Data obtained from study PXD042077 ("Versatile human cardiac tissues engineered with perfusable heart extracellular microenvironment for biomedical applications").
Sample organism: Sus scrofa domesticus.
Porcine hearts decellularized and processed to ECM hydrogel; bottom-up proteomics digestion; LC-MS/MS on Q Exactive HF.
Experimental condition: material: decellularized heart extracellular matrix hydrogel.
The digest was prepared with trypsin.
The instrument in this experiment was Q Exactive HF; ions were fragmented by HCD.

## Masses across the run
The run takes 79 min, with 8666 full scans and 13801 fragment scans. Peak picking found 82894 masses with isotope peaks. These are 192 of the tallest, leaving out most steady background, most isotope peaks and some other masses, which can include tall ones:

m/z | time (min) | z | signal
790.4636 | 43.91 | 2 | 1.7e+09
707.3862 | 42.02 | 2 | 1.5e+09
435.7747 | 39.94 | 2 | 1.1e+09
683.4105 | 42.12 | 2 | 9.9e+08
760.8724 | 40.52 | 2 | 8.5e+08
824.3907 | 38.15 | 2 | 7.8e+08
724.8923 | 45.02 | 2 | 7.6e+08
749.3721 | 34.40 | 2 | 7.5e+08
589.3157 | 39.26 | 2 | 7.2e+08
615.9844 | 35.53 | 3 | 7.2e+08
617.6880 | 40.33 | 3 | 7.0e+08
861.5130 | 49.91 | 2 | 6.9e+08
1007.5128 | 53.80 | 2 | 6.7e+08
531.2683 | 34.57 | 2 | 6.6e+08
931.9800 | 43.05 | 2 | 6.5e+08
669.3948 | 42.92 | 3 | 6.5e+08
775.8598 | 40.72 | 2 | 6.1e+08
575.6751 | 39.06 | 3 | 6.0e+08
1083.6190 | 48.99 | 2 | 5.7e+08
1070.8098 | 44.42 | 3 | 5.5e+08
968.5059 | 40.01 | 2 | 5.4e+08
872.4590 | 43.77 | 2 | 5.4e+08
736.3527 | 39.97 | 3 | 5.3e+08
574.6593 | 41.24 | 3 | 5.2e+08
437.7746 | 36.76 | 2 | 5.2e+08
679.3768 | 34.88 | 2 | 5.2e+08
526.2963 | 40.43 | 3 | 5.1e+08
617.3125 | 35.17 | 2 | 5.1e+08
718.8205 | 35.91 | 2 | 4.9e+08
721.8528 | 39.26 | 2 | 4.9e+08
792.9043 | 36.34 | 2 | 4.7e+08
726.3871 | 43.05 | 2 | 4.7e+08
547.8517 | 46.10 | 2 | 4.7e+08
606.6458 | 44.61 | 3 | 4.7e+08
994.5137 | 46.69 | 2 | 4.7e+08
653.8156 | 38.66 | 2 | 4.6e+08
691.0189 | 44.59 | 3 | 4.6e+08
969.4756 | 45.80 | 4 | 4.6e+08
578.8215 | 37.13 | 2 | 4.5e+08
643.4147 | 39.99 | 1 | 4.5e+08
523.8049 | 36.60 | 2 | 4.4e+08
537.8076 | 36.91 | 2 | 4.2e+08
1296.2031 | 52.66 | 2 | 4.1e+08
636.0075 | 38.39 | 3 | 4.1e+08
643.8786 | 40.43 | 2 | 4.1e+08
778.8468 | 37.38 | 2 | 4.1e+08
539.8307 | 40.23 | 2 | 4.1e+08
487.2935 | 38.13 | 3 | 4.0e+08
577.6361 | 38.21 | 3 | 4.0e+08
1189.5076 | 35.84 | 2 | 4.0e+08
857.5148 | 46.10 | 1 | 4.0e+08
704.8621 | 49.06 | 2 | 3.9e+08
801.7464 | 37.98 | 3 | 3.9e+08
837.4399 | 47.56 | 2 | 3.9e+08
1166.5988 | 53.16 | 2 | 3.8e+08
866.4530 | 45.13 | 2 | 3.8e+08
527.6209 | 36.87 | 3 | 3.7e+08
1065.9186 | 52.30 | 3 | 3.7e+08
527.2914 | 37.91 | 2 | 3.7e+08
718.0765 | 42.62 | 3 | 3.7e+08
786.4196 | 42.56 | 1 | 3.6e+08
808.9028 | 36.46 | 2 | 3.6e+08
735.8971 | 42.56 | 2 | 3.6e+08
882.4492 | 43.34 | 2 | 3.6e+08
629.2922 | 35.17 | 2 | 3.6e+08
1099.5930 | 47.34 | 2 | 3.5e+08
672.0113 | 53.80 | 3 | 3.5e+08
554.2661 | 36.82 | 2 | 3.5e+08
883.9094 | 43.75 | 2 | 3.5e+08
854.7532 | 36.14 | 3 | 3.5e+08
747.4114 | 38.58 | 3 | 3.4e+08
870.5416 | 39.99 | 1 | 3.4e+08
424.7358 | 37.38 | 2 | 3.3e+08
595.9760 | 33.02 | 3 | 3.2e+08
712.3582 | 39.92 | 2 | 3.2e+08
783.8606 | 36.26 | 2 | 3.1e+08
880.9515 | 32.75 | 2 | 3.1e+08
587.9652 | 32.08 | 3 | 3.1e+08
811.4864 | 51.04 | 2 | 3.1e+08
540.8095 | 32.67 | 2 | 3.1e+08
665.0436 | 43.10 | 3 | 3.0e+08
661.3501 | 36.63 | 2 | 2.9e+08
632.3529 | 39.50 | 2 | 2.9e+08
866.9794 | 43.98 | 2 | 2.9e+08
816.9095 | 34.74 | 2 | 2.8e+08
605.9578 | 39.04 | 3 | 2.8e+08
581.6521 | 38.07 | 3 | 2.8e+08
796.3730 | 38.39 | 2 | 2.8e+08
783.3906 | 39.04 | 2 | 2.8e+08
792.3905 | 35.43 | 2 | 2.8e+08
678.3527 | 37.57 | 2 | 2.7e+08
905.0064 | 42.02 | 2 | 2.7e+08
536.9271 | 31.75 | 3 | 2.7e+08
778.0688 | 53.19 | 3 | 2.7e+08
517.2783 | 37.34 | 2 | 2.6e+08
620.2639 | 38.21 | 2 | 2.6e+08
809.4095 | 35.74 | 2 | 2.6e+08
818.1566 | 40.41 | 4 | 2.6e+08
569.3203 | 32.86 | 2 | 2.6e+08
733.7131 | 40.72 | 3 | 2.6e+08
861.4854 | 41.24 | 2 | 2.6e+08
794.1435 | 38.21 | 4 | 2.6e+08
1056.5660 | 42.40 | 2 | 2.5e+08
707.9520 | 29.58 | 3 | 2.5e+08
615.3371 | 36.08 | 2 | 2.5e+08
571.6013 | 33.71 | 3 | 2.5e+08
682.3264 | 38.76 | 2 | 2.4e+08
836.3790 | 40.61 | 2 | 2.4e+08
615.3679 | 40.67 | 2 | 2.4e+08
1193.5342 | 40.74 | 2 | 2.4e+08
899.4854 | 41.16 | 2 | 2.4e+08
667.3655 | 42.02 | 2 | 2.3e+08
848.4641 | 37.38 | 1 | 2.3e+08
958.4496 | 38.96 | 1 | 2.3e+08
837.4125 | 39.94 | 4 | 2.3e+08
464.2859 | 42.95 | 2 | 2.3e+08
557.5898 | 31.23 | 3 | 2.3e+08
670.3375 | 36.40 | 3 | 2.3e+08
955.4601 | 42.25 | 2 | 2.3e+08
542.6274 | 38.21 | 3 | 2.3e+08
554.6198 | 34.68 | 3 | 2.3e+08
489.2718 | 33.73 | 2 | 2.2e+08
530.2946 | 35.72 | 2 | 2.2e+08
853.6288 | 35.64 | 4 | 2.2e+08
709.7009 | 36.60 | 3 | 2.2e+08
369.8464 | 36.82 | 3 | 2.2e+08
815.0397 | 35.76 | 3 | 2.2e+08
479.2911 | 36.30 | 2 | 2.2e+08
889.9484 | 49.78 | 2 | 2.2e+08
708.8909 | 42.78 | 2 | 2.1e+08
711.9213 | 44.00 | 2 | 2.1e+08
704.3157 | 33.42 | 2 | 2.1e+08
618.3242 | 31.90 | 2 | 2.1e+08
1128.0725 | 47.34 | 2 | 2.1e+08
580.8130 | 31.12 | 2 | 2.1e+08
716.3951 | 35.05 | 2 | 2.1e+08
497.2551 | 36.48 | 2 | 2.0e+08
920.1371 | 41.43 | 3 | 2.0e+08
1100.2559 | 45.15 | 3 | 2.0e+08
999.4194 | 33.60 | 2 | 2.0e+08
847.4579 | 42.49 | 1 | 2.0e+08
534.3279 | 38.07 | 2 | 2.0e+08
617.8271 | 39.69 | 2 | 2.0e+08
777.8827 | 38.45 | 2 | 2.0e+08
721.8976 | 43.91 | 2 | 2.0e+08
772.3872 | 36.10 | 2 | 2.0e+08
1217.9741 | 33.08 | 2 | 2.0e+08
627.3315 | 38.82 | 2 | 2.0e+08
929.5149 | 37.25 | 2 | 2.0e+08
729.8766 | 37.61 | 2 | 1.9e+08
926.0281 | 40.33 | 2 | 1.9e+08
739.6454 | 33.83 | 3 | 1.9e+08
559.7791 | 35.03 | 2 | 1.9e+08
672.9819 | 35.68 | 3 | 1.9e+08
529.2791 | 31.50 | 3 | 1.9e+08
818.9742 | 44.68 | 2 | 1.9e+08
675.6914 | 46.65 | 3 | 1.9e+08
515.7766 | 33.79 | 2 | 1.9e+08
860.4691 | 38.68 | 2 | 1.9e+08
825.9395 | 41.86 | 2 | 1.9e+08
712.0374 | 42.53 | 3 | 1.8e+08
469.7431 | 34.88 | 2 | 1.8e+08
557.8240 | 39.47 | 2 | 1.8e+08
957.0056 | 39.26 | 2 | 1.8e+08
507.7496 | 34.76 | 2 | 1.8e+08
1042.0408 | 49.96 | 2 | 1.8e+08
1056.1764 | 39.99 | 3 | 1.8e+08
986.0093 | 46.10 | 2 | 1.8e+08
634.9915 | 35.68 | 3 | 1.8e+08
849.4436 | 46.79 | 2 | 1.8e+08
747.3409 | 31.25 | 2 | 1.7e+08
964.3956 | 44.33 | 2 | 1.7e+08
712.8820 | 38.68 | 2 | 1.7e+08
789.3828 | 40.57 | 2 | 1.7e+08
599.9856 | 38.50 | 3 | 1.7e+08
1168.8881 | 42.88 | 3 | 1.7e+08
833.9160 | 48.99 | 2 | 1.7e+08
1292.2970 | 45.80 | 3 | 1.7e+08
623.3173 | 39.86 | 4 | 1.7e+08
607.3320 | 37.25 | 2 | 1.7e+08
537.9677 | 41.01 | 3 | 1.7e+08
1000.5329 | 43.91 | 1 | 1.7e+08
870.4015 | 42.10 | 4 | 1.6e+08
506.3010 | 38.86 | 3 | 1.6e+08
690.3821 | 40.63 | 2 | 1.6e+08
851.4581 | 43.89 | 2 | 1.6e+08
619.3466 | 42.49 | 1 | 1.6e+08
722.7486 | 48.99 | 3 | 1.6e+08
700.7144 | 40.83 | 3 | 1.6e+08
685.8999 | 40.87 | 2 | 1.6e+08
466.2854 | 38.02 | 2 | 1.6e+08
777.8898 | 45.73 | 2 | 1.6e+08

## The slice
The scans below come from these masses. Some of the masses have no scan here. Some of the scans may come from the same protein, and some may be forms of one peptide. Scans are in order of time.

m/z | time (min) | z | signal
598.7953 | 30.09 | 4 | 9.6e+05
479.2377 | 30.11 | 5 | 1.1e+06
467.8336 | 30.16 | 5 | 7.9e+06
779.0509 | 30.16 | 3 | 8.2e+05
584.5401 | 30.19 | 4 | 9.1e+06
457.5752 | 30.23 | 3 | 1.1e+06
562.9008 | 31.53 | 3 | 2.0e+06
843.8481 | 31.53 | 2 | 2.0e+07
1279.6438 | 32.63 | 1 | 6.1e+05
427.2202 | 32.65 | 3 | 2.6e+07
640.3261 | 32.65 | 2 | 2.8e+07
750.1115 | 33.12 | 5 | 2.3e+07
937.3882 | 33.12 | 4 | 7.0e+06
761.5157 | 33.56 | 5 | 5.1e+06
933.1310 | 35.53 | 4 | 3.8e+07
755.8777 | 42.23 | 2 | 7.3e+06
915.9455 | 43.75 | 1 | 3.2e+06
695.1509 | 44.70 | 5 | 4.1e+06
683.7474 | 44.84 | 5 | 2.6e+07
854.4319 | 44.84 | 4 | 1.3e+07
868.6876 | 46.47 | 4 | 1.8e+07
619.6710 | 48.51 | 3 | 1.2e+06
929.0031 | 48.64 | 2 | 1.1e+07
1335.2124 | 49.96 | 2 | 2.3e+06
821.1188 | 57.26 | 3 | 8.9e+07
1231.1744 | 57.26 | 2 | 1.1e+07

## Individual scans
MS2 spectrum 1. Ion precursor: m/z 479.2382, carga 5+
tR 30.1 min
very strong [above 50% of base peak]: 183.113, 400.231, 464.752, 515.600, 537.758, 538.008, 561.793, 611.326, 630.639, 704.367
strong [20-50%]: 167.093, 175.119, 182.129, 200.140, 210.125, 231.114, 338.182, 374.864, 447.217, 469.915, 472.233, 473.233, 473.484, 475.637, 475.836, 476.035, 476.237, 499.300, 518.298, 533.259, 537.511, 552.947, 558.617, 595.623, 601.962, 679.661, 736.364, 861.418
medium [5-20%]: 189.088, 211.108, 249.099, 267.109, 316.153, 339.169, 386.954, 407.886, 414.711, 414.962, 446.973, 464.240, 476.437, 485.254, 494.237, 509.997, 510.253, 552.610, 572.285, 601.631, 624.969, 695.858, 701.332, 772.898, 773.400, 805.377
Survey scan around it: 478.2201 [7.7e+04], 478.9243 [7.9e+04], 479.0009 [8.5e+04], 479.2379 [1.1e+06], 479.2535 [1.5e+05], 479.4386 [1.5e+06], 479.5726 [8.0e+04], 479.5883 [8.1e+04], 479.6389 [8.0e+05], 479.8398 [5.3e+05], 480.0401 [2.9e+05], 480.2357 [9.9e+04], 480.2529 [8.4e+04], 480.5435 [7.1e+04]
Assignments:
630.639,y15 3+
704.367,y11 2+
464.752,y8 2+
561.793,y9 2+
400.231,y7 2+
611.326,y10 2+
515.600,y12 3+
475.637,parent-H2O 5+
338.182,b3-H2O
499.300,y4
475.836,parent-NH3 5+
469.915,y11 3+
476.035,parent-NH3 5+ M+1
374.864,y9 3+
175.119,y1
558.617,y13 3+
679.661,y16 3+
210.125,b2-H2O
601.962,y14 3+ M+1
200.140,a2
476.237,parent-NH3 5+ M+2
476.437,parent-NH3 5+ M+3
601.631,y14 3+
267.109,EH internal
773.400,y12 2+ M+1
485.254,b4-H2O
701.332,b6-H2O
339.169,b3-NH3
249.099,EH-H2O internal
572.285,b5-H2O
211.108,b2-NH3
407.886,y10 3+
695.858,y11-NH3 2+
772.898,y12 2+
Shortlist:
1) QVQFSEEHWVH(+57.02)ESGRPVQR (prob. 0.90)

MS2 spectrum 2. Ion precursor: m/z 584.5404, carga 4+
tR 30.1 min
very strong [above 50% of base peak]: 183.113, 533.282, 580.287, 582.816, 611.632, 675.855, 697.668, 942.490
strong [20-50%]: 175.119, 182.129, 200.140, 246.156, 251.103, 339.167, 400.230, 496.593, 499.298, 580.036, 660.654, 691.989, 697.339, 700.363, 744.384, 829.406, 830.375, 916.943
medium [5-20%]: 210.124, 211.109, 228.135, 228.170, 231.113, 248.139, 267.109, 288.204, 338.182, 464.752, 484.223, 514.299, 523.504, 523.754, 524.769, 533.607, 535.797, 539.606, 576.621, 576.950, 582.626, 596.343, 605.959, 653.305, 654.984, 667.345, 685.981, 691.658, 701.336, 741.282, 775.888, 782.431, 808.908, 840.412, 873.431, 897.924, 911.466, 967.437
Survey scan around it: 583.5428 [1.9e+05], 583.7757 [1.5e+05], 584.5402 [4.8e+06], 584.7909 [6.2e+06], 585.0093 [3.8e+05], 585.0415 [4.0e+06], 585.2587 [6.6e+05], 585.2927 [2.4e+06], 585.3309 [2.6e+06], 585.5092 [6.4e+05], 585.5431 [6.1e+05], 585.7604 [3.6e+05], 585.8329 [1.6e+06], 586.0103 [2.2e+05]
Compared with scan 1, the neutral mass is about 57.02 Da lighter. The peaks in common include that scan's y1, y4, y7 2+ and y8 2+. Shifted by that mass, divided by the ion's charge: that scan's y9 2+ to 533.282, y10 2+ to 582.816, y11 2+ to 675.855, y12 2+ to 744.384, y12 3+ to 496.593.
Assignments:
675.855,y11 2+
582.816,y10 2+
533.282,y9 2+
580.287,parent-NH3 4+
611.632,y15 3+
660.654,y16 3+
744.384,y12 2+
200.140,a2
580.036,parent-H2O 4+
339.167,b3-NH3
916.943,y15 2+
496.593,y12 3+
400.230,y7 2+
830.375,b7-H2O
499.298,y4
175.119,y1
464.752,y8 2+
808.908,y13 2+
210.124,b2-H2O
211.109,b2-NH3
228.135,b2
524.769,y9-NH3 2+
484.223,b8-H2O 2+
873.431,y14 2+
539.606,y13 3+
338.182,b3-H2O
911.466,y8-NH3
782.431,y7-NH3
267.109,EH internal
582.626,y14 3+
667.345,y11-NH3 2+
Shortlist:
1) QVQFSEEHWVHESGRPVQR (prob. 0.99)

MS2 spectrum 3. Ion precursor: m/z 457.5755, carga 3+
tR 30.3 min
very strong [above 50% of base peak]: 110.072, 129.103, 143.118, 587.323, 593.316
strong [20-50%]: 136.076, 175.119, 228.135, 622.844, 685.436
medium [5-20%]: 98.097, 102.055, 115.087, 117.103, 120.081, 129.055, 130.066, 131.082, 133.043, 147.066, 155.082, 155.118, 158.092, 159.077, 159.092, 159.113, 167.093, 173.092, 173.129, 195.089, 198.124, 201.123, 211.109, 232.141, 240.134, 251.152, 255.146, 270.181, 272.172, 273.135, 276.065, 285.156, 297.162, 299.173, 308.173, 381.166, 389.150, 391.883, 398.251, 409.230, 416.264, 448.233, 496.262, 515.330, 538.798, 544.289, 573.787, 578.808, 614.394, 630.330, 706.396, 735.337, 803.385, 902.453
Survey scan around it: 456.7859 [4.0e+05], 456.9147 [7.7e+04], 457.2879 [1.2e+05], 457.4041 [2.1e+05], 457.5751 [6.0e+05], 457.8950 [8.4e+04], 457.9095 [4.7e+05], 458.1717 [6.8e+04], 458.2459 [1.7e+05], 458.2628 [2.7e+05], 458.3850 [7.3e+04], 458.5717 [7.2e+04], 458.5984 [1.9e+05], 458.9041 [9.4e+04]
Assignments:
593.316,y5
110.072,H immonium
175.119,y1
228.135,b2
272.172,y2
297.162,y5 2+
159.092,W immonium
706.396,y6
211.109,b2-NH3
496.262,y4
158.092,y1-NH3
409.230,y3
255.146,y2-NH3
Shortlist:
1) LNWGH(+57.02)IPSHPR (prob. 0.40)
2) (+57.02)-LNWGHIPSHPR (prob. 0.25)
The site of the modification is ambiguous.

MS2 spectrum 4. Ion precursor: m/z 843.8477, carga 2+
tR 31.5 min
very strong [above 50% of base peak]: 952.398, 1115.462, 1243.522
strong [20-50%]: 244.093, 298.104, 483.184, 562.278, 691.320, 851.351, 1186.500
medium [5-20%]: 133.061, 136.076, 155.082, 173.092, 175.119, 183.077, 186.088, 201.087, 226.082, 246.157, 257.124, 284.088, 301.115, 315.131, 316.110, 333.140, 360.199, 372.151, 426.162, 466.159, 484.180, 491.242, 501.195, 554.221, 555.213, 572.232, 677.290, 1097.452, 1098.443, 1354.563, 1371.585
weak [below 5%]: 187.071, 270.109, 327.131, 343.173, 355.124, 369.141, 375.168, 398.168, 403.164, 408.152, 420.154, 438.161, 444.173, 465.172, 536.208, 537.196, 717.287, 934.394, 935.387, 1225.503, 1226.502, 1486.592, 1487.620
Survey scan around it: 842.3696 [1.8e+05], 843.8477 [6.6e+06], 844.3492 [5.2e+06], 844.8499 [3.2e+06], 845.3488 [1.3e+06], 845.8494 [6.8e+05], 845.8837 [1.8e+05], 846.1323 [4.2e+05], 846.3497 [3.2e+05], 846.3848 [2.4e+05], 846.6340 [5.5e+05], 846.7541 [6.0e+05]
Assignments:
1115.462,y9
952.398,y8
1243.522,y11
851.351,y7
483.184,b5-H2O
1186.500,y10
562.278,y5
298.104,b3-H2O
691.320,y6
244.093,DQ internal
491.242,y4
360.199,y3
315.131,ADQ internal
183.077,b2-H2O
554.221,b6-H2O
301.115,DQG internal
175.119,y1
136.076,Y immonium
246.157,y2
426.162,b4-H2O
677.290,y12-H2O 2+
1098.443,y9-NH3
201.087,b2
173.092,a2
501.195,b5
372.151,ADQG internal
1354.563,y12-NH3
1371.585,y12
1097.452,y9-H2O
186.088,QG internal
257.124,QGA internal
572.232,b6
1226.502,y11-NH3
444.173,b4
343.173,y3-NH3
187.071,AD internal
1225.503,y11-H2O
934.394,y8-H2O
717.287,b7-H2O
Shortlist:
1) EADQGAYTC(+57.02)EAMNAR (prob. 0.99)

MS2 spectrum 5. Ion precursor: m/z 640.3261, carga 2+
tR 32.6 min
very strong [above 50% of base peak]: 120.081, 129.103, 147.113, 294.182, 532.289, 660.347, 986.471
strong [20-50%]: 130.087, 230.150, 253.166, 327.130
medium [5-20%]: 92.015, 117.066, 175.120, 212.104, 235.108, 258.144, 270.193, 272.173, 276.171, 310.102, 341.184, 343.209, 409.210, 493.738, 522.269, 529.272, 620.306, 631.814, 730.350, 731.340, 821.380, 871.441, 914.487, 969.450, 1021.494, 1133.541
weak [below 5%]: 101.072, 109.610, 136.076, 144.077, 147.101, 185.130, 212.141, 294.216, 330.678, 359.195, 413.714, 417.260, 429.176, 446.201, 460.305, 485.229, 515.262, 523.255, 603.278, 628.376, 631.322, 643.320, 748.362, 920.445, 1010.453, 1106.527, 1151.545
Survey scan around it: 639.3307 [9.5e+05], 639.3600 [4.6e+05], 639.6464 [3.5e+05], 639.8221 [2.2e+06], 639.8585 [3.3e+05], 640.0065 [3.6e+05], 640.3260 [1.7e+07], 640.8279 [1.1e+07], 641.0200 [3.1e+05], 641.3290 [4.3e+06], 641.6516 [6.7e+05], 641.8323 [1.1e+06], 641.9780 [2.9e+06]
Assignments:
986.471,b8
294.182,y2
120.081,F immonium
532.289,b4
147.113,y1
660.347,b5
129.103,y1-H2O
130.087,y1-NH3
327.130,PND internal
253.166,b2-NH3
620.306,y5
1133.541,b9
276.171,y2-H2O
270.193,b2
409.210,y3
731.340,y6-NH3
631.814,parent-NH3 2+
871.441,b7
493.738,b8 2+
212.104,PN internal
730.350,y6-H2O
969.450,b8-NH3
1010.453,y8
330.678,b5 2+
631.322,parent-H2O 2+
603.278,y5-NH3
515.262,b4-NH3
748.362,y6
643.320,b5-NH3
101.072,Q immonium
523.255,y4
485.229,b8-NH3 2+
417.260,b3
Shortlist:
1) LRFDQPNDFK (prob. 0.99)

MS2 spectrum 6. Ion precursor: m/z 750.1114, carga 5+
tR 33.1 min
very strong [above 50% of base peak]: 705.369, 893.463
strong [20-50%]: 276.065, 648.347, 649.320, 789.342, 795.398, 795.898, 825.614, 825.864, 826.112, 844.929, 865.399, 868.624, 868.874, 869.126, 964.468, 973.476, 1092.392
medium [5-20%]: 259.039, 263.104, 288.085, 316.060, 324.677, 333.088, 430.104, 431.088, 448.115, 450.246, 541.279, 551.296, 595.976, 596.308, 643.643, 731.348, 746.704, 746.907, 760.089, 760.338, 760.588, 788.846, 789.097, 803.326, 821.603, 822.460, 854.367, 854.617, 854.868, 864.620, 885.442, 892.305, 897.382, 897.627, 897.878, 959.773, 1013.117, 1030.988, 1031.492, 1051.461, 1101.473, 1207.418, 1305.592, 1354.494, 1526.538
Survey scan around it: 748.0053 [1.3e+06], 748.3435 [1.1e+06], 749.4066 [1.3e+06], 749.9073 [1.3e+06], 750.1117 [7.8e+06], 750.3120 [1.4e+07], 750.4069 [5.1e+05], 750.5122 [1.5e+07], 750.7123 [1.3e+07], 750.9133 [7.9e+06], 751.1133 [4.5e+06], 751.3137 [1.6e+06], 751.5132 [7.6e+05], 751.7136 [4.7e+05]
Assignments:
893.463,y15 2+
705.369,y6
276.065,b2
649.320,y16 3+
648.347,y5
865.399,y7
964.468,y8
973.476,y16 2+
795.898,y13 2+ M+1
844.929,y14 2+
795.398,y13 2+
448.115,b4
1031.492,y17 2+ M+1
596.308,y15 3+ M+1
551.296,y4
333.088,b3
1013.117,y25 3+
595.976,y15 3+
1051.461,y26 3+
324.677,y5 2+
892.305,b15-H2O 2+
1030.988,y17 2+
746.907,parent-NH3 5+ M+1
288.085,DGD internal
746.704,parent-NH3 5+
1305.592,y11
430.104,b4-H2O
731.348,y12 2+
450.246,y3
263.104,DF internal
959.773,y24 3+
Shortlist:
1) C(+57.02)DGDFDC(+57.02)EDRTDEADC(+57.02)PVKRPEDVC(+57.02)GPTQFR (prob. 0.99)

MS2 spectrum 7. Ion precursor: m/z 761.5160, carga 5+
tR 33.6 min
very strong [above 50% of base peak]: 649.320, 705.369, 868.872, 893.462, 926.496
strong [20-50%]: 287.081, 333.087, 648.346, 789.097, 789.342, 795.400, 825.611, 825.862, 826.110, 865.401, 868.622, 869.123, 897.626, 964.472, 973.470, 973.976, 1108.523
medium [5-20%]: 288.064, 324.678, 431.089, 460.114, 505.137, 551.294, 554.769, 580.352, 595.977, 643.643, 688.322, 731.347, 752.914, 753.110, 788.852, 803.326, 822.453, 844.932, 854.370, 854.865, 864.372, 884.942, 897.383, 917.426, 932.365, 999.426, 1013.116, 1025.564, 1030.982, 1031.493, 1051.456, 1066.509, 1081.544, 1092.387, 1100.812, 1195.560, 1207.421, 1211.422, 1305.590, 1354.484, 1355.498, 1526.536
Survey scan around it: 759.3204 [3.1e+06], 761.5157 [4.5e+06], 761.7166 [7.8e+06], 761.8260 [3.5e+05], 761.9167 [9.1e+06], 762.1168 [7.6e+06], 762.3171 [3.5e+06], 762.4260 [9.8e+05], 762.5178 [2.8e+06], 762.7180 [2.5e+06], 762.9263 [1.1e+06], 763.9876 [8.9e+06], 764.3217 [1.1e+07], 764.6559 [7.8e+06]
Compared with scan 6, this peptide measures about 57.02 Da heavier. Shared peaks include scan 6's y14 2+, y15 2+, y15 3+, y16 2+, y16 3+, y17 2+, y25 3+ and y26 3+. Moved by the same mass: scan 6's b2 to 333.087, b4 to 505.137.
Assignments:
893.462,y15 2+
705.369,y6
649.320,y16 3+
648.346,y5
865.401,y7
964.472,y8
333.087,b2
973.976,y16 2+ M+1
973.470,y16 2+
795.400,y13 2+
505.137,b4
551.294,y4
844.932,y14 2+
1051.456,y26 3+
595.977,y15 3+
731.347,y12 2+
1013.116,y25 3+
324.678,y5 2+
1305.590,y11
1030.982,y17 2+
884.942,y15-NH3 2+
1066.509,y18 2+
Shortlist:
1) (+57.02)-C(+57.02)DGDFDC(+57.02)EDRTDEADC(+57.02)PVKRPEDVC(+57.02)GPTQFR (prob. 0.70)

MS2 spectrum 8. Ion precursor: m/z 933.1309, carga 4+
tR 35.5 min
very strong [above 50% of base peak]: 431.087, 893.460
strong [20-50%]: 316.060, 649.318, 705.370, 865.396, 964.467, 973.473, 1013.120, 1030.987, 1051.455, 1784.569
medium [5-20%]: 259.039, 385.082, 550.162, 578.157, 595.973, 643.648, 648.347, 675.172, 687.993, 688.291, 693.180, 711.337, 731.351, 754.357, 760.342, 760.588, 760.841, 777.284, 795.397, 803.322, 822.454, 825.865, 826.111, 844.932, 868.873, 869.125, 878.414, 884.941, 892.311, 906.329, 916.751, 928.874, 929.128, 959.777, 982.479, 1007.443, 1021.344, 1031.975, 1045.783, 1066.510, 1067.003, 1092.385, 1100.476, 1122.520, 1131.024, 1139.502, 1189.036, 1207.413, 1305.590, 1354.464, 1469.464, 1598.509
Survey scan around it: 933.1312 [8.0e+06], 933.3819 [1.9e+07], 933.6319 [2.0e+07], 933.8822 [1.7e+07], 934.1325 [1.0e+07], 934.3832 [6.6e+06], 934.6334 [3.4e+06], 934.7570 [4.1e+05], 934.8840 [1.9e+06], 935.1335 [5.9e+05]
Relative to scan 6, this peptide measures about 17.03 Da lighter. The peaks in common include that scan's y15 2+, y15 3+, y16 2+, y16 3+, y17 2+, y24 3+, y25 3+ and y26 3+. Moved by the same mass: that scan's b2 to 259.039, b3 to 316.060, b4 to 431.087.
Assignments:
893.460,y15 2+
431.087,b4
973.473,y16 2+
649.318,y16 3+
964.467,y8
1051.455,y26 3+
705.370,y6
1784.569,b15
1013.120,y25 3+
316.060,b3
1030.987,y17 2+
865.396,y7
1067.003,y18 2+ M+1
648.347,y5
929.128,parent-NH3 4+ M+1
1469.464,b12
1305.590,y11
795.397,y13 2+
1598.509,b13
844.932,y14 2+
928.874,parent-NH3 4+
1100.476,y27 3+
595.973,y15 3+
1066.510,y18 2+
578.157,b5
550.162,a5
259.039,b2
731.351,y12 2+
916.751,y23 3+
693.180,b6
878.414,y22 3+
1131.024,y19 2+
959.777,y24 3+
1122.520,y19-NH3 2+
884.941,y15-NH3 2+
754.357,y19 3+
675.172,b6-H2O
711.337,y18 3+
Shortlist:
1) C(+39.99)DGDFDC(+57.02)EDRTDEADC(+57.02)PVKRPEDVC(+57.02)GPTQFR (prob. 0.75)

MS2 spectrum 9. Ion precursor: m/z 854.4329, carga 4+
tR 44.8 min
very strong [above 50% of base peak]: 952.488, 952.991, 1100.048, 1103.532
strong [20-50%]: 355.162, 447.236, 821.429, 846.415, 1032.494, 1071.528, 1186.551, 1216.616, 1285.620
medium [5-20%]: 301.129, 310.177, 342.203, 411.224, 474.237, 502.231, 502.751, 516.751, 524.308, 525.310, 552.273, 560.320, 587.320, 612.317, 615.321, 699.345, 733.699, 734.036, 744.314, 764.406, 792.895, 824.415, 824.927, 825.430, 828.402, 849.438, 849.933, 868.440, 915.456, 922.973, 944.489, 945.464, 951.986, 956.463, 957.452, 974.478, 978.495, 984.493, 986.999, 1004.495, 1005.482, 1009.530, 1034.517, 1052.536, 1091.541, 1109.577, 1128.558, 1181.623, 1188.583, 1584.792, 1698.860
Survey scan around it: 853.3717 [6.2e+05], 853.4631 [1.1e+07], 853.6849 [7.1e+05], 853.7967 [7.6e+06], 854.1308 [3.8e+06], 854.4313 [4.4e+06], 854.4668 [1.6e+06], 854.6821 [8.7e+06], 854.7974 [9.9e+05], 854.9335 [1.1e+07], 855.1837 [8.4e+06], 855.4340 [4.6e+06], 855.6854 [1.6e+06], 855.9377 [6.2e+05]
Assignments:
1103.532,b9
1100.048,y19 2+
355.162,PEQ internal
1216.616,b10
1186.551,y10
821.429,y7
846.415,b7
1071.528,y9
1032.494,b8
447.236,y3
1285.620,y11
922.973,y16 2+
734.036,y19 3+ M+1
1584.792,y14
502.231,PEQF internal
849.933,parent-H2O 4+
828.402,b7-H2O
978.495,y17-NH3 2+
552.273,b9 2+
310.177,y2
516.751,b8 2+
984.493,y8
699.345,b6
849.438,y15 2+
1004.495,a8
986.999,y17 2+
560.320,y4
612.317,b5
792.895,y14 2+
733.699,y19 3+
411.224,y7 2+
1091.541,y19-NH3 2+
764.406,y6
301.129,HY internal
Shortlist:
1) FLVHDSFWALPEQFLGNKVDSYGGFLHYK (prob. 0.99)

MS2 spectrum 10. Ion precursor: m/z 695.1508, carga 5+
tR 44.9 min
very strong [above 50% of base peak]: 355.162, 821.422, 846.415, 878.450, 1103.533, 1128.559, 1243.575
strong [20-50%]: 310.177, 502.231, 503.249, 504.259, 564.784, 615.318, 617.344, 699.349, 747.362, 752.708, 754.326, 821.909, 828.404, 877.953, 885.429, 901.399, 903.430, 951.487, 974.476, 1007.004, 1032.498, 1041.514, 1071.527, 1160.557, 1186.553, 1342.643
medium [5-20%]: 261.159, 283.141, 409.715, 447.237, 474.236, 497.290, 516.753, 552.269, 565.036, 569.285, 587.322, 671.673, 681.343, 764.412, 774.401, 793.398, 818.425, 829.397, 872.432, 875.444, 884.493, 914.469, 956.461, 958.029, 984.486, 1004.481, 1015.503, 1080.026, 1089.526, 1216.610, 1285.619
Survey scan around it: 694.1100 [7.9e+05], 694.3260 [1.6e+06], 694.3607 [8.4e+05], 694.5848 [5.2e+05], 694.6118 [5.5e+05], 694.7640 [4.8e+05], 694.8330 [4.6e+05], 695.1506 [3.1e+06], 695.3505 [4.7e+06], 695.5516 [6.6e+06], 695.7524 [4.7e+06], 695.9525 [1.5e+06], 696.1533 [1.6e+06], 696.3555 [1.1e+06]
Against scan 9, this peptide measures about 57.02 Da heavier. The peaks in common include scan 9's b6, b7, b8, b8 2+, b9, b9 2+, b10 and y2. Shifted by that mass: that scan's y3 to 504.259, y4 to 617.344, y6 to 821.422, y7 to 878.450, y8 to 1041.514.
Assignments:
1103.533,b9
878.450,y7
821.422,y6
355.162,PEQ internal
846.415,b7
1243.575,y10
1128.559,y9
752.708,y19 3+
1032.498,b8
828.404,b7-H2O
903.430,b24 3+
504.259,y3
502.231,PEQF internal
1342.643,y11
877.953,y15 2+
951.487,y16 2+
564.784,y9 2+
615.318,PEQFL internal
1071.527,y18-NH3 2+
1007.004,y17-NH3 2+
310.177,y2
1041.514,y8
699.349,b6
617.344,y4
1015.503,y17 2+
818.425,a7
552.269,b9 2+
764.412,y5
261.159,b2
1080.026,y18 2+
516.753,b8 2+
497.290,b4
681.343,b6-H2O
1216.610,b10
Shortlist:
1) FLVHDSFWALPEQFLGNKVDSYGGFLH(+57.02)YK (prob. 0.70)

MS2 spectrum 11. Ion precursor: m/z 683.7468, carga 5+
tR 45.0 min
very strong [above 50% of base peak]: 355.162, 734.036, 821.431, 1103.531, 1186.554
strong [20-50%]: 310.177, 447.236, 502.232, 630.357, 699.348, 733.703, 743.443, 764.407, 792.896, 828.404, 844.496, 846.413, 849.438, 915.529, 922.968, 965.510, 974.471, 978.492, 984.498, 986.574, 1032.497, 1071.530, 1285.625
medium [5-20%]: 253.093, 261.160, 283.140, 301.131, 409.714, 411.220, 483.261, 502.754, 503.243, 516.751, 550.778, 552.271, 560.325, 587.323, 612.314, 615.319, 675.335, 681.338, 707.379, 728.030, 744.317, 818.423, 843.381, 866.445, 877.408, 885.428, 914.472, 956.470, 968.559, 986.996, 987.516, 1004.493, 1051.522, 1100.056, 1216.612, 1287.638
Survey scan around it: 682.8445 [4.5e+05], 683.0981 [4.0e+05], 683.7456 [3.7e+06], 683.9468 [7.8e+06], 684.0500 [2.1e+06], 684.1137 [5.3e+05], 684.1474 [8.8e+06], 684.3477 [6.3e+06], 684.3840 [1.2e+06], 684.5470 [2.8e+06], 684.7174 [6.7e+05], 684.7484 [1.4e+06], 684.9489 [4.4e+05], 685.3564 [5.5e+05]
Same neutral mass as scan 9, at another charge and at about the same time. Shared peaks include scan 9's y10, y11, y14 2+, y15 2+, y16 2+, y17 2+, y19 2+ and y19 3+.
Assignments:
1103.531,b9
821.431,y7
355.162,PEQ internal
1186.554,y10
734.036,y19 3+ M+1
846.413,b7
1032.497,b8
1071.530,y9
447.236,y3
1285.625,y11
502.232,PEQF internal
828.404,b7-H2O
792.896,y14 2+
733.703,y19 3+
310.177,y2
849.438,y15 2+
699.348,b6
984.498,y8
764.407,y6
978.492,y17-NH3 2+
922.968,y16 2+
615.319,PEQFL internal
560.325,y4
818.423,a7
1051.522,y18 2+
552.271,b9 2+
253.093,HD internal
1100.056,y19 2+
516.751,b8 2+
1216.612,b10
612.314,b5
261.160,b2
681.338,b6-H2O
411.220,y7 2+
986.996,y17 2+
301.131,HY internal
Shortlist:
1) FLVHDSFWALPEQFLGNKVDSYGGFLHYK (prob. 0.99)

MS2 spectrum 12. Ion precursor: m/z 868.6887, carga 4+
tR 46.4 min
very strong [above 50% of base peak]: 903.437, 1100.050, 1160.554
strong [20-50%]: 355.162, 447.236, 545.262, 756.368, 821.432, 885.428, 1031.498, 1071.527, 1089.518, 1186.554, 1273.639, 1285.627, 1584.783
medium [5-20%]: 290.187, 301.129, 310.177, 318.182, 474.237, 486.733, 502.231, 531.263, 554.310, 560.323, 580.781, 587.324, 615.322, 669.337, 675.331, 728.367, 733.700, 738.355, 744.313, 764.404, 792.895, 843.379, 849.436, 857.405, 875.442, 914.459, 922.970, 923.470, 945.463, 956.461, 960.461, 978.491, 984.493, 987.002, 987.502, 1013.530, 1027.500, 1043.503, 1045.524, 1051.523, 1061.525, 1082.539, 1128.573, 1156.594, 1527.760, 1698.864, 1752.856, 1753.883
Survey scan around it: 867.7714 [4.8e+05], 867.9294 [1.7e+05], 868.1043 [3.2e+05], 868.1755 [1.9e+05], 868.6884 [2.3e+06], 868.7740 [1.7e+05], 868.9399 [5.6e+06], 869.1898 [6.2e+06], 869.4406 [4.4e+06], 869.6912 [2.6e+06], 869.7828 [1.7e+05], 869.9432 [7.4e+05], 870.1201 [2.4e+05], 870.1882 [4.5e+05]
Against scan 9, this peptide measures about 57.02 Da heavier. Recurring here: scan 9's y11, y14, y14 2+, y15 2+, y16 2+, y17 2+, y19 2+ and y19 3+. Shifted by that mass, divided by the ion's charge: scan 9's b5 to 669.337, b6 to 756.368, b7 to 903.437, b8 to 1089.518, b8 2+ to 545.262.
Assignments:
1160.554,b9
1100.050,y19 2+
903.437,b7
355.162,PEQ internal
885.428,b7-H2O
1089.518,b8
1273.639,b10
1186.554,y10
821.432,y7
1071.527,y9
447.236,y3
545.262,b8 2+
756.368,b6
1285.627,y11
1584.783,y14
290.187,a2
580.781,b9 2+
502.231,PEQF internal
978.491,y17-NH3 2+
669.337,b5
923.470,y16 2+ M+1
987.502,y17 2+ M+1
310.177,y2
733.700,y19 3+
849.436,y15 2+
554.310,b4
922.970,y16 2+
318.182,b2
1051.523,y18 2+
984.493,y8
914.459,y16-NH3 2+
987.002,y17 2+
792.895,y14 2+
764.404,y6
1061.525,a8
560.323,y4
875.442,a7
301.129,HY internal
738.355,b6-H2O
1156.594,y20 2+
1527.760,y13
Shortlist:
1) (+57.02)-FLVHDSFWALPEQFLGNKVDSYGGFLHYK (prob. 0.75)

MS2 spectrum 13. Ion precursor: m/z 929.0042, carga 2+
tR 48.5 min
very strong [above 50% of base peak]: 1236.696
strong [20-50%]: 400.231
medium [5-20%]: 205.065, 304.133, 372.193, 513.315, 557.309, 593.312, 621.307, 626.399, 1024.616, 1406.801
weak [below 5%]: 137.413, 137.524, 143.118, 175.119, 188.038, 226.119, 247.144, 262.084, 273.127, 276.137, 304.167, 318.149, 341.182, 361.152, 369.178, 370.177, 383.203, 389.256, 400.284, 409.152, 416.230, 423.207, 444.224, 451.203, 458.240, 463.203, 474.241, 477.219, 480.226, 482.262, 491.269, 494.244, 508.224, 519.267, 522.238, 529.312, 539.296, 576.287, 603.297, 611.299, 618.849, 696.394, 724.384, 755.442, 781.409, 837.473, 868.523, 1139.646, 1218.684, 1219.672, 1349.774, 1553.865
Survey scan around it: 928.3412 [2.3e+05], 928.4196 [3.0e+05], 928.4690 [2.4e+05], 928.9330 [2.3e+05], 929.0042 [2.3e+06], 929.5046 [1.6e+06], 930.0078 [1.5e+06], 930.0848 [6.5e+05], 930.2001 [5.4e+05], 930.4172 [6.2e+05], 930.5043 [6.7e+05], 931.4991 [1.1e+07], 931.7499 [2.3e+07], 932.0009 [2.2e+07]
Assignments:
1236.696,y11
400.231,y3
1024.616,y9
593.312,a6
557.309,b6-CH4SO
205.065,b2
1406.801,y13
304.133,b3
626.399,y5
621.307,b6
513.315,y4
868.523,y7
508.224,b5
444.224,b5-CH4SO
1553.865,y14
755.442,y6
175.119,y1
480.226,a5
304.167,VFG internal
618.849,y11 2+
383.203,y3-NH3
369.178,PDGV internal
423.207,a4
1139.646,y10
1349.774,y12
247.144,VF internal
276.137,a3
1218.684,y11-H2O
603.297,b6-H2O
451.203,b4
1219.672,y11-NH3
482.262,PDGVL internal
226.119,PQ internal
Shortlist:
1) GM(+15.99)VFGIPDGVLELIPQR (prob. 0.99)

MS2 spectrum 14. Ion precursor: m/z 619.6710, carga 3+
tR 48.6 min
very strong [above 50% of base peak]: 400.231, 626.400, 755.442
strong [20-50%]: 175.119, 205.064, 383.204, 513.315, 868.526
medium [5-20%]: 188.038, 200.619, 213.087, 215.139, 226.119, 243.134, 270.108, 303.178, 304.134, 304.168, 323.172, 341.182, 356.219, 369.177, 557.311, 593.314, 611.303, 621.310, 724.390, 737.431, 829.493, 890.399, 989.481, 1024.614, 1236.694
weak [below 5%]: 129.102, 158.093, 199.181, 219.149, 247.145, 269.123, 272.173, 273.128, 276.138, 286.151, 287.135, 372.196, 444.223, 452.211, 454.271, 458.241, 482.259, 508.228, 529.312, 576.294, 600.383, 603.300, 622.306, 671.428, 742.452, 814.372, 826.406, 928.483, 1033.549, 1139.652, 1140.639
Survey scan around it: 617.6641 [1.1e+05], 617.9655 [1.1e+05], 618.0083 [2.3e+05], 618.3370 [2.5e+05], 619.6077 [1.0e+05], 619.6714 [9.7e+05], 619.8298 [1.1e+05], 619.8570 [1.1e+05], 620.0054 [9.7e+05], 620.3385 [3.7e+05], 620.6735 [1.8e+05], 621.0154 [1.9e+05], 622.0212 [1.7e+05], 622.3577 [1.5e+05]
Same neutral mass as scan 13, in a different charge state and at about the same time. Recurring here: that scan's y3, y4, y5, y6, y7, y9, y10 and y11.
Assignments:
400.231,y3
755.442,y6
626.400,y5
868.526,y7
513.315,y4
205.064,b2
175.119,y1
383.204,y3-NH3
243.134,LE internal
270.108,PDG internal
611.303,PDGVLE internal
557.311,b6-CH4SO
621.310,b6
593.314,a6
369.177,PDGV internal
304.134,b3
1236.694,y11
213.087,PD internal
890.399,b9
1024.614,y9
226.119,PQ internal
215.139,LE-CO internal
200.619,y3 2+
356.219,LEL internal
989.481,b10
304.168,VFG internal
737.431,y6-H2O
303.178,y2
508.228,b5
482.259,PDGVL internal
286.151,y2-NH3
444.223,b5-CH4SO
247.145,VF internal
603.300,b6-H2O
1139.652,y10
826.406,b9-CH4SO
276.138,a3
219.149,VF-CO internal
158.093,y1-NH3
Shortlist:
1) GM(+15.99)VFGIPDGVLELIPQR (prob. 0.99)

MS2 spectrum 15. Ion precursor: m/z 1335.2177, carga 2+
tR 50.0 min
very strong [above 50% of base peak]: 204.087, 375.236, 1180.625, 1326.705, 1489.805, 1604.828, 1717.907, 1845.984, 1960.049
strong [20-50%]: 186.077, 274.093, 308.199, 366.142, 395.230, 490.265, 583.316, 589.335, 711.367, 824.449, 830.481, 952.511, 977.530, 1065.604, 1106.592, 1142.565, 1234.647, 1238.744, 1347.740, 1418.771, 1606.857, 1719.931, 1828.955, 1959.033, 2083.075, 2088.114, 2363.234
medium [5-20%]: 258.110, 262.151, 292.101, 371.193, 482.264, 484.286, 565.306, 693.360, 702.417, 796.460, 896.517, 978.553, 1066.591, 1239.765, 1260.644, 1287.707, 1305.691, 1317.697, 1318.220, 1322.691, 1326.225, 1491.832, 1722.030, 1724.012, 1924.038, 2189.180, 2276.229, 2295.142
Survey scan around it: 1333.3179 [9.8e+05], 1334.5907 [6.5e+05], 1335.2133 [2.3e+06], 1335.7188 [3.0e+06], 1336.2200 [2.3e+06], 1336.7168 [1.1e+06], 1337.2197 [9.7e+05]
Assignments:
1489.805,y13
375.236,y3
1604.828,y14
1326.705,parent-NH3 2+
1717.907,y15
1180.625,b11
1845.984,y16
1960.049,y17 M+1
824.449,b8
952.511,b9
1347.740,y11
490.265,y4
395.230,b4
1234.647,y10
1418.771,y12
977.530,y8
711.367,b7
1959.033,y17
1828.955,y16-NH3
308.199,b3
1065.604,b10
589.335,y5
1106.592,y9
830.481,y7
583.316,b6
1326.225,parent-H2O 2+
796.460,a8
262.151,y2
1305.691,b13-NH3
702.417,y6
2295.142,b21
482.264,b5
565.306,b6-H2O
1322.691,b13
693.360,b7-H2O
371.193,LQE internal
258.110,QE internal
Shortlist:
1) PPLSSTQLQIDAALQEFQLVDLSR (prob. 0.99)

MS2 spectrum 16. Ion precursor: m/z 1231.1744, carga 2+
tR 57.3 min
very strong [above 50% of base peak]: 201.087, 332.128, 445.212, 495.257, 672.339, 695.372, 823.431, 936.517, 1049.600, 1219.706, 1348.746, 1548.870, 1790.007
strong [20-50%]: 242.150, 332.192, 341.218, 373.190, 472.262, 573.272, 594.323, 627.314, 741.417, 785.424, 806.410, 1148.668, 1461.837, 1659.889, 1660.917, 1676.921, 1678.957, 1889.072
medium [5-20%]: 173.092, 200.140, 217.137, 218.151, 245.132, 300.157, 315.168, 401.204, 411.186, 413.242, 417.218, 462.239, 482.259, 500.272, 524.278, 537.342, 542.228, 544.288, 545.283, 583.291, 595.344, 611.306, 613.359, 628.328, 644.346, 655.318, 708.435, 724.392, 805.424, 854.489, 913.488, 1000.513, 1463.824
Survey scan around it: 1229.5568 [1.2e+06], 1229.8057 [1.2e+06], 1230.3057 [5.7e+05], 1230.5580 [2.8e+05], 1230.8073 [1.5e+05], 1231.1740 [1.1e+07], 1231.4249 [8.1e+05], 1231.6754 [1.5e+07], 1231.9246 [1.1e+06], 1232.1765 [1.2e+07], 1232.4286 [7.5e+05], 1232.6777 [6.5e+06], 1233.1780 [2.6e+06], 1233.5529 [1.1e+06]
Assignments:
332.128,b3
1049.600,y9
495.257,y4
672.339,b6
1548.870,y14
936.517,y8
823.431,y7
1790.007,y16
1219.706,y11
1348.746,y12
695.372,y6
201.087,b2
445.212,b4
373.190,MLQ internal
1461.837,y13
573.272,b5
1148.668,y10
1676.921,y15
785.424,b7
242.150,LQ internal
332.192,y3
806.410,y7-NH3
594.323,y5
341.218,LQV internal
1659.889,y15-NH3
1889.072,y17
472.262,MLQV internal
417.218,a4
218.151,y2
1000.513,b9
401.204,SLEA internal
644.346,a6
300.157,EAV internal
245.132,ML internal
913.488,b8
805.424,y7-H2O
413.242,LEAV internal
217.137,ML-CO internal
315.168,y3-NH3
655.318,b6-NH3
200.140,y2-H2O
173.092,a2
Shortlist:
1) AEMLQVLQSLEAVLIQTVYNAK (prob. 0.99)

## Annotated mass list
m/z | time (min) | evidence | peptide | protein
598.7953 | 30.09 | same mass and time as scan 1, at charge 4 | QVQFSEEHWVH(+57.02)ESGRPVQR | Basement membrane-specific heparan sulfate proteoglycan core protein (A0A481BCW8)
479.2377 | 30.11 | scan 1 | QVQFSEEHWVH(+57.02)ESGRPVQR | Basement membrane-specific heparan sulfate proteoglycan core protein (A0A481BCW8)
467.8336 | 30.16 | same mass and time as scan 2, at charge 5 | QVQFSEEHWVHESGRPVQR | Basement membrane-specific heparan sulfate proteoglycan core protein (A0A481BCW8)
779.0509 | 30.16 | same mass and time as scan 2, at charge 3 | QVQFSEEHWVHESGRPVQR | Basement membrane-specific heparan sulfate proteoglycan core protein (A0A481BCW8)
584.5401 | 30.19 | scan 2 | QVQFSEEHWVHESGRPVQR | Basement membrane-specific heparan sulfate proteoglycan core protein (A0A481BCW8)
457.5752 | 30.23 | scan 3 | LNWGH(+57.02)IPSHPR (only a guess) | Basement membrane-specific heparan sulfate proteoglycan core protein (A0A481BCW8), if the peptide is right
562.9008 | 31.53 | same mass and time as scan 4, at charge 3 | EADQGAYTC(+57.02)EAMNAR | Basement membrane-specific heparan sulfate proteoglycan core protein (A0A481BCW8)
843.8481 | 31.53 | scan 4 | EADQGAYTC(+57.02)EAMNAR | Basement membrane-specific heparan sulfate proteoglycan core protein (A0A481BCW8)
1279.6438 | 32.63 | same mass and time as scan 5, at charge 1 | LRFDQPNDFK | Basement membrane-specific heparan sulfate proteoglycan core protein (A0A481BCW8)
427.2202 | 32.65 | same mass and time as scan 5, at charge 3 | LRFDQPNDFK | Basement membrane-specific heparan sulfate proteoglycan core protein (A0A481BCW8)
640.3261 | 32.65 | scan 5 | LRFDQPNDFK | Basement membrane-specific heparan sulfate proteoglycan core protein (A0A481BCW8)
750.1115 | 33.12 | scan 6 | C(+57.02)DGDFDC(+57.02)EDRTDEADC(+57.02)PVKRPEDVC(+57.02)GPTQFR | Basement membrane-specific heparan sulfate proteoglycan core protein (A0A481BCW8)
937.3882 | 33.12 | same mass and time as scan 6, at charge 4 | C(+57.02)DGDFDC(+57.02)EDRTDEADC(+57.02)PVKRPEDVC(+57.02)GPTQFR | Basement membrane-specific heparan sulfate proteoglycan core protein (A0A481BCW8)
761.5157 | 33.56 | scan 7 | (+57.02)-C(+57.02)DGDFDC(+57.02)EDRTDEADC(+57.02)PVKRPEDVC(+57.02)GPTQFR (uncertain) | Basement membrane-specific heparan sulfate proteoglycan core protein (A0A481BCW8), if the peptide is right
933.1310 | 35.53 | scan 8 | C(+39.99)DGDFDC(+57.02)EDRTDEADC(+57.02)PVKRPEDVC(+57.02)GPTQFR (uncertain) | Basement membrane-specific heparan sulfate proteoglycan core protein (A0A481BCW8), if the peptide is right
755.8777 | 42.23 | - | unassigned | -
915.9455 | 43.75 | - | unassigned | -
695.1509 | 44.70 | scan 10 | FLVHDSFWALPEQFLGNKVDSYGGFLH(+57.02)YK (uncertain) | Basement membrane-specific heparan sulfate proteoglycan core protein (A0A481BCW8), if the peptide is right
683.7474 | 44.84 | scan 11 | FLVHDSFWALPEQFLGNKVDSYGGFLHYK | Basement membrane-specific heparan sulfate proteoglycan core protein (A0A481BCW8)
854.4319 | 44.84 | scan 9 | FLVHDSFWALPEQFLGNKVDSYGGFLHYK | Basement membrane-specific heparan sulfate proteoglycan core protein (A0A481BCW8)
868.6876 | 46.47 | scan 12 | (+57.02)-FLVHDSFWALPEQFLGNKVDSYGGFLHYK (uncertain) | Basement membrane-specific heparan sulfate proteoglycan core protein (A0A481BCW8), if the peptide is right
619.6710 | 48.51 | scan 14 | GM(+15.99)VFGIPDGVLELIPQR | Basement membrane-specific heparan sulfate proteoglycan core protein (A0A481BCW8)
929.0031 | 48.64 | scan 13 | GM(+15.99)VFGIPDGVLELIPQR | Basement membrane-specific heparan sulfate proteoglycan core protein (A0A481BCW8)
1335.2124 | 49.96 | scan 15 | PPLSSTQLQIDAALQEFQLVDLSR | Basement membrane-specific heparan sulfate proteoglycan core protein (A0A481BCW8)
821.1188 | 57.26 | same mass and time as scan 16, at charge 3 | AEMLQVLQSLEAVLIQTVYNAK | Basement membrane-specific heparan sulfate proteoglycan core protein (A0A481BCW8)
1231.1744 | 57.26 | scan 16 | AEMLQVLQSLEAVLIQTVYNAK | Basement membrane-specific heparan sulfate proteoglycan core protein (A0A481BCW8)

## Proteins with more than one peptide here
- Scans 1, 2, 4, 5, 6, 9, 11, 13, 14, 15 and 16: 8 peptides of Basement membrane-specific heparan sulfate proteoglycan core protein (A0A481BCW8). These scans cover residues 347-377, 474-505, 545-554, 567-590, 592-620 and 664-704 of its 4403 residues. Scans 3, 7, 8, 10 and 12 may belong here too.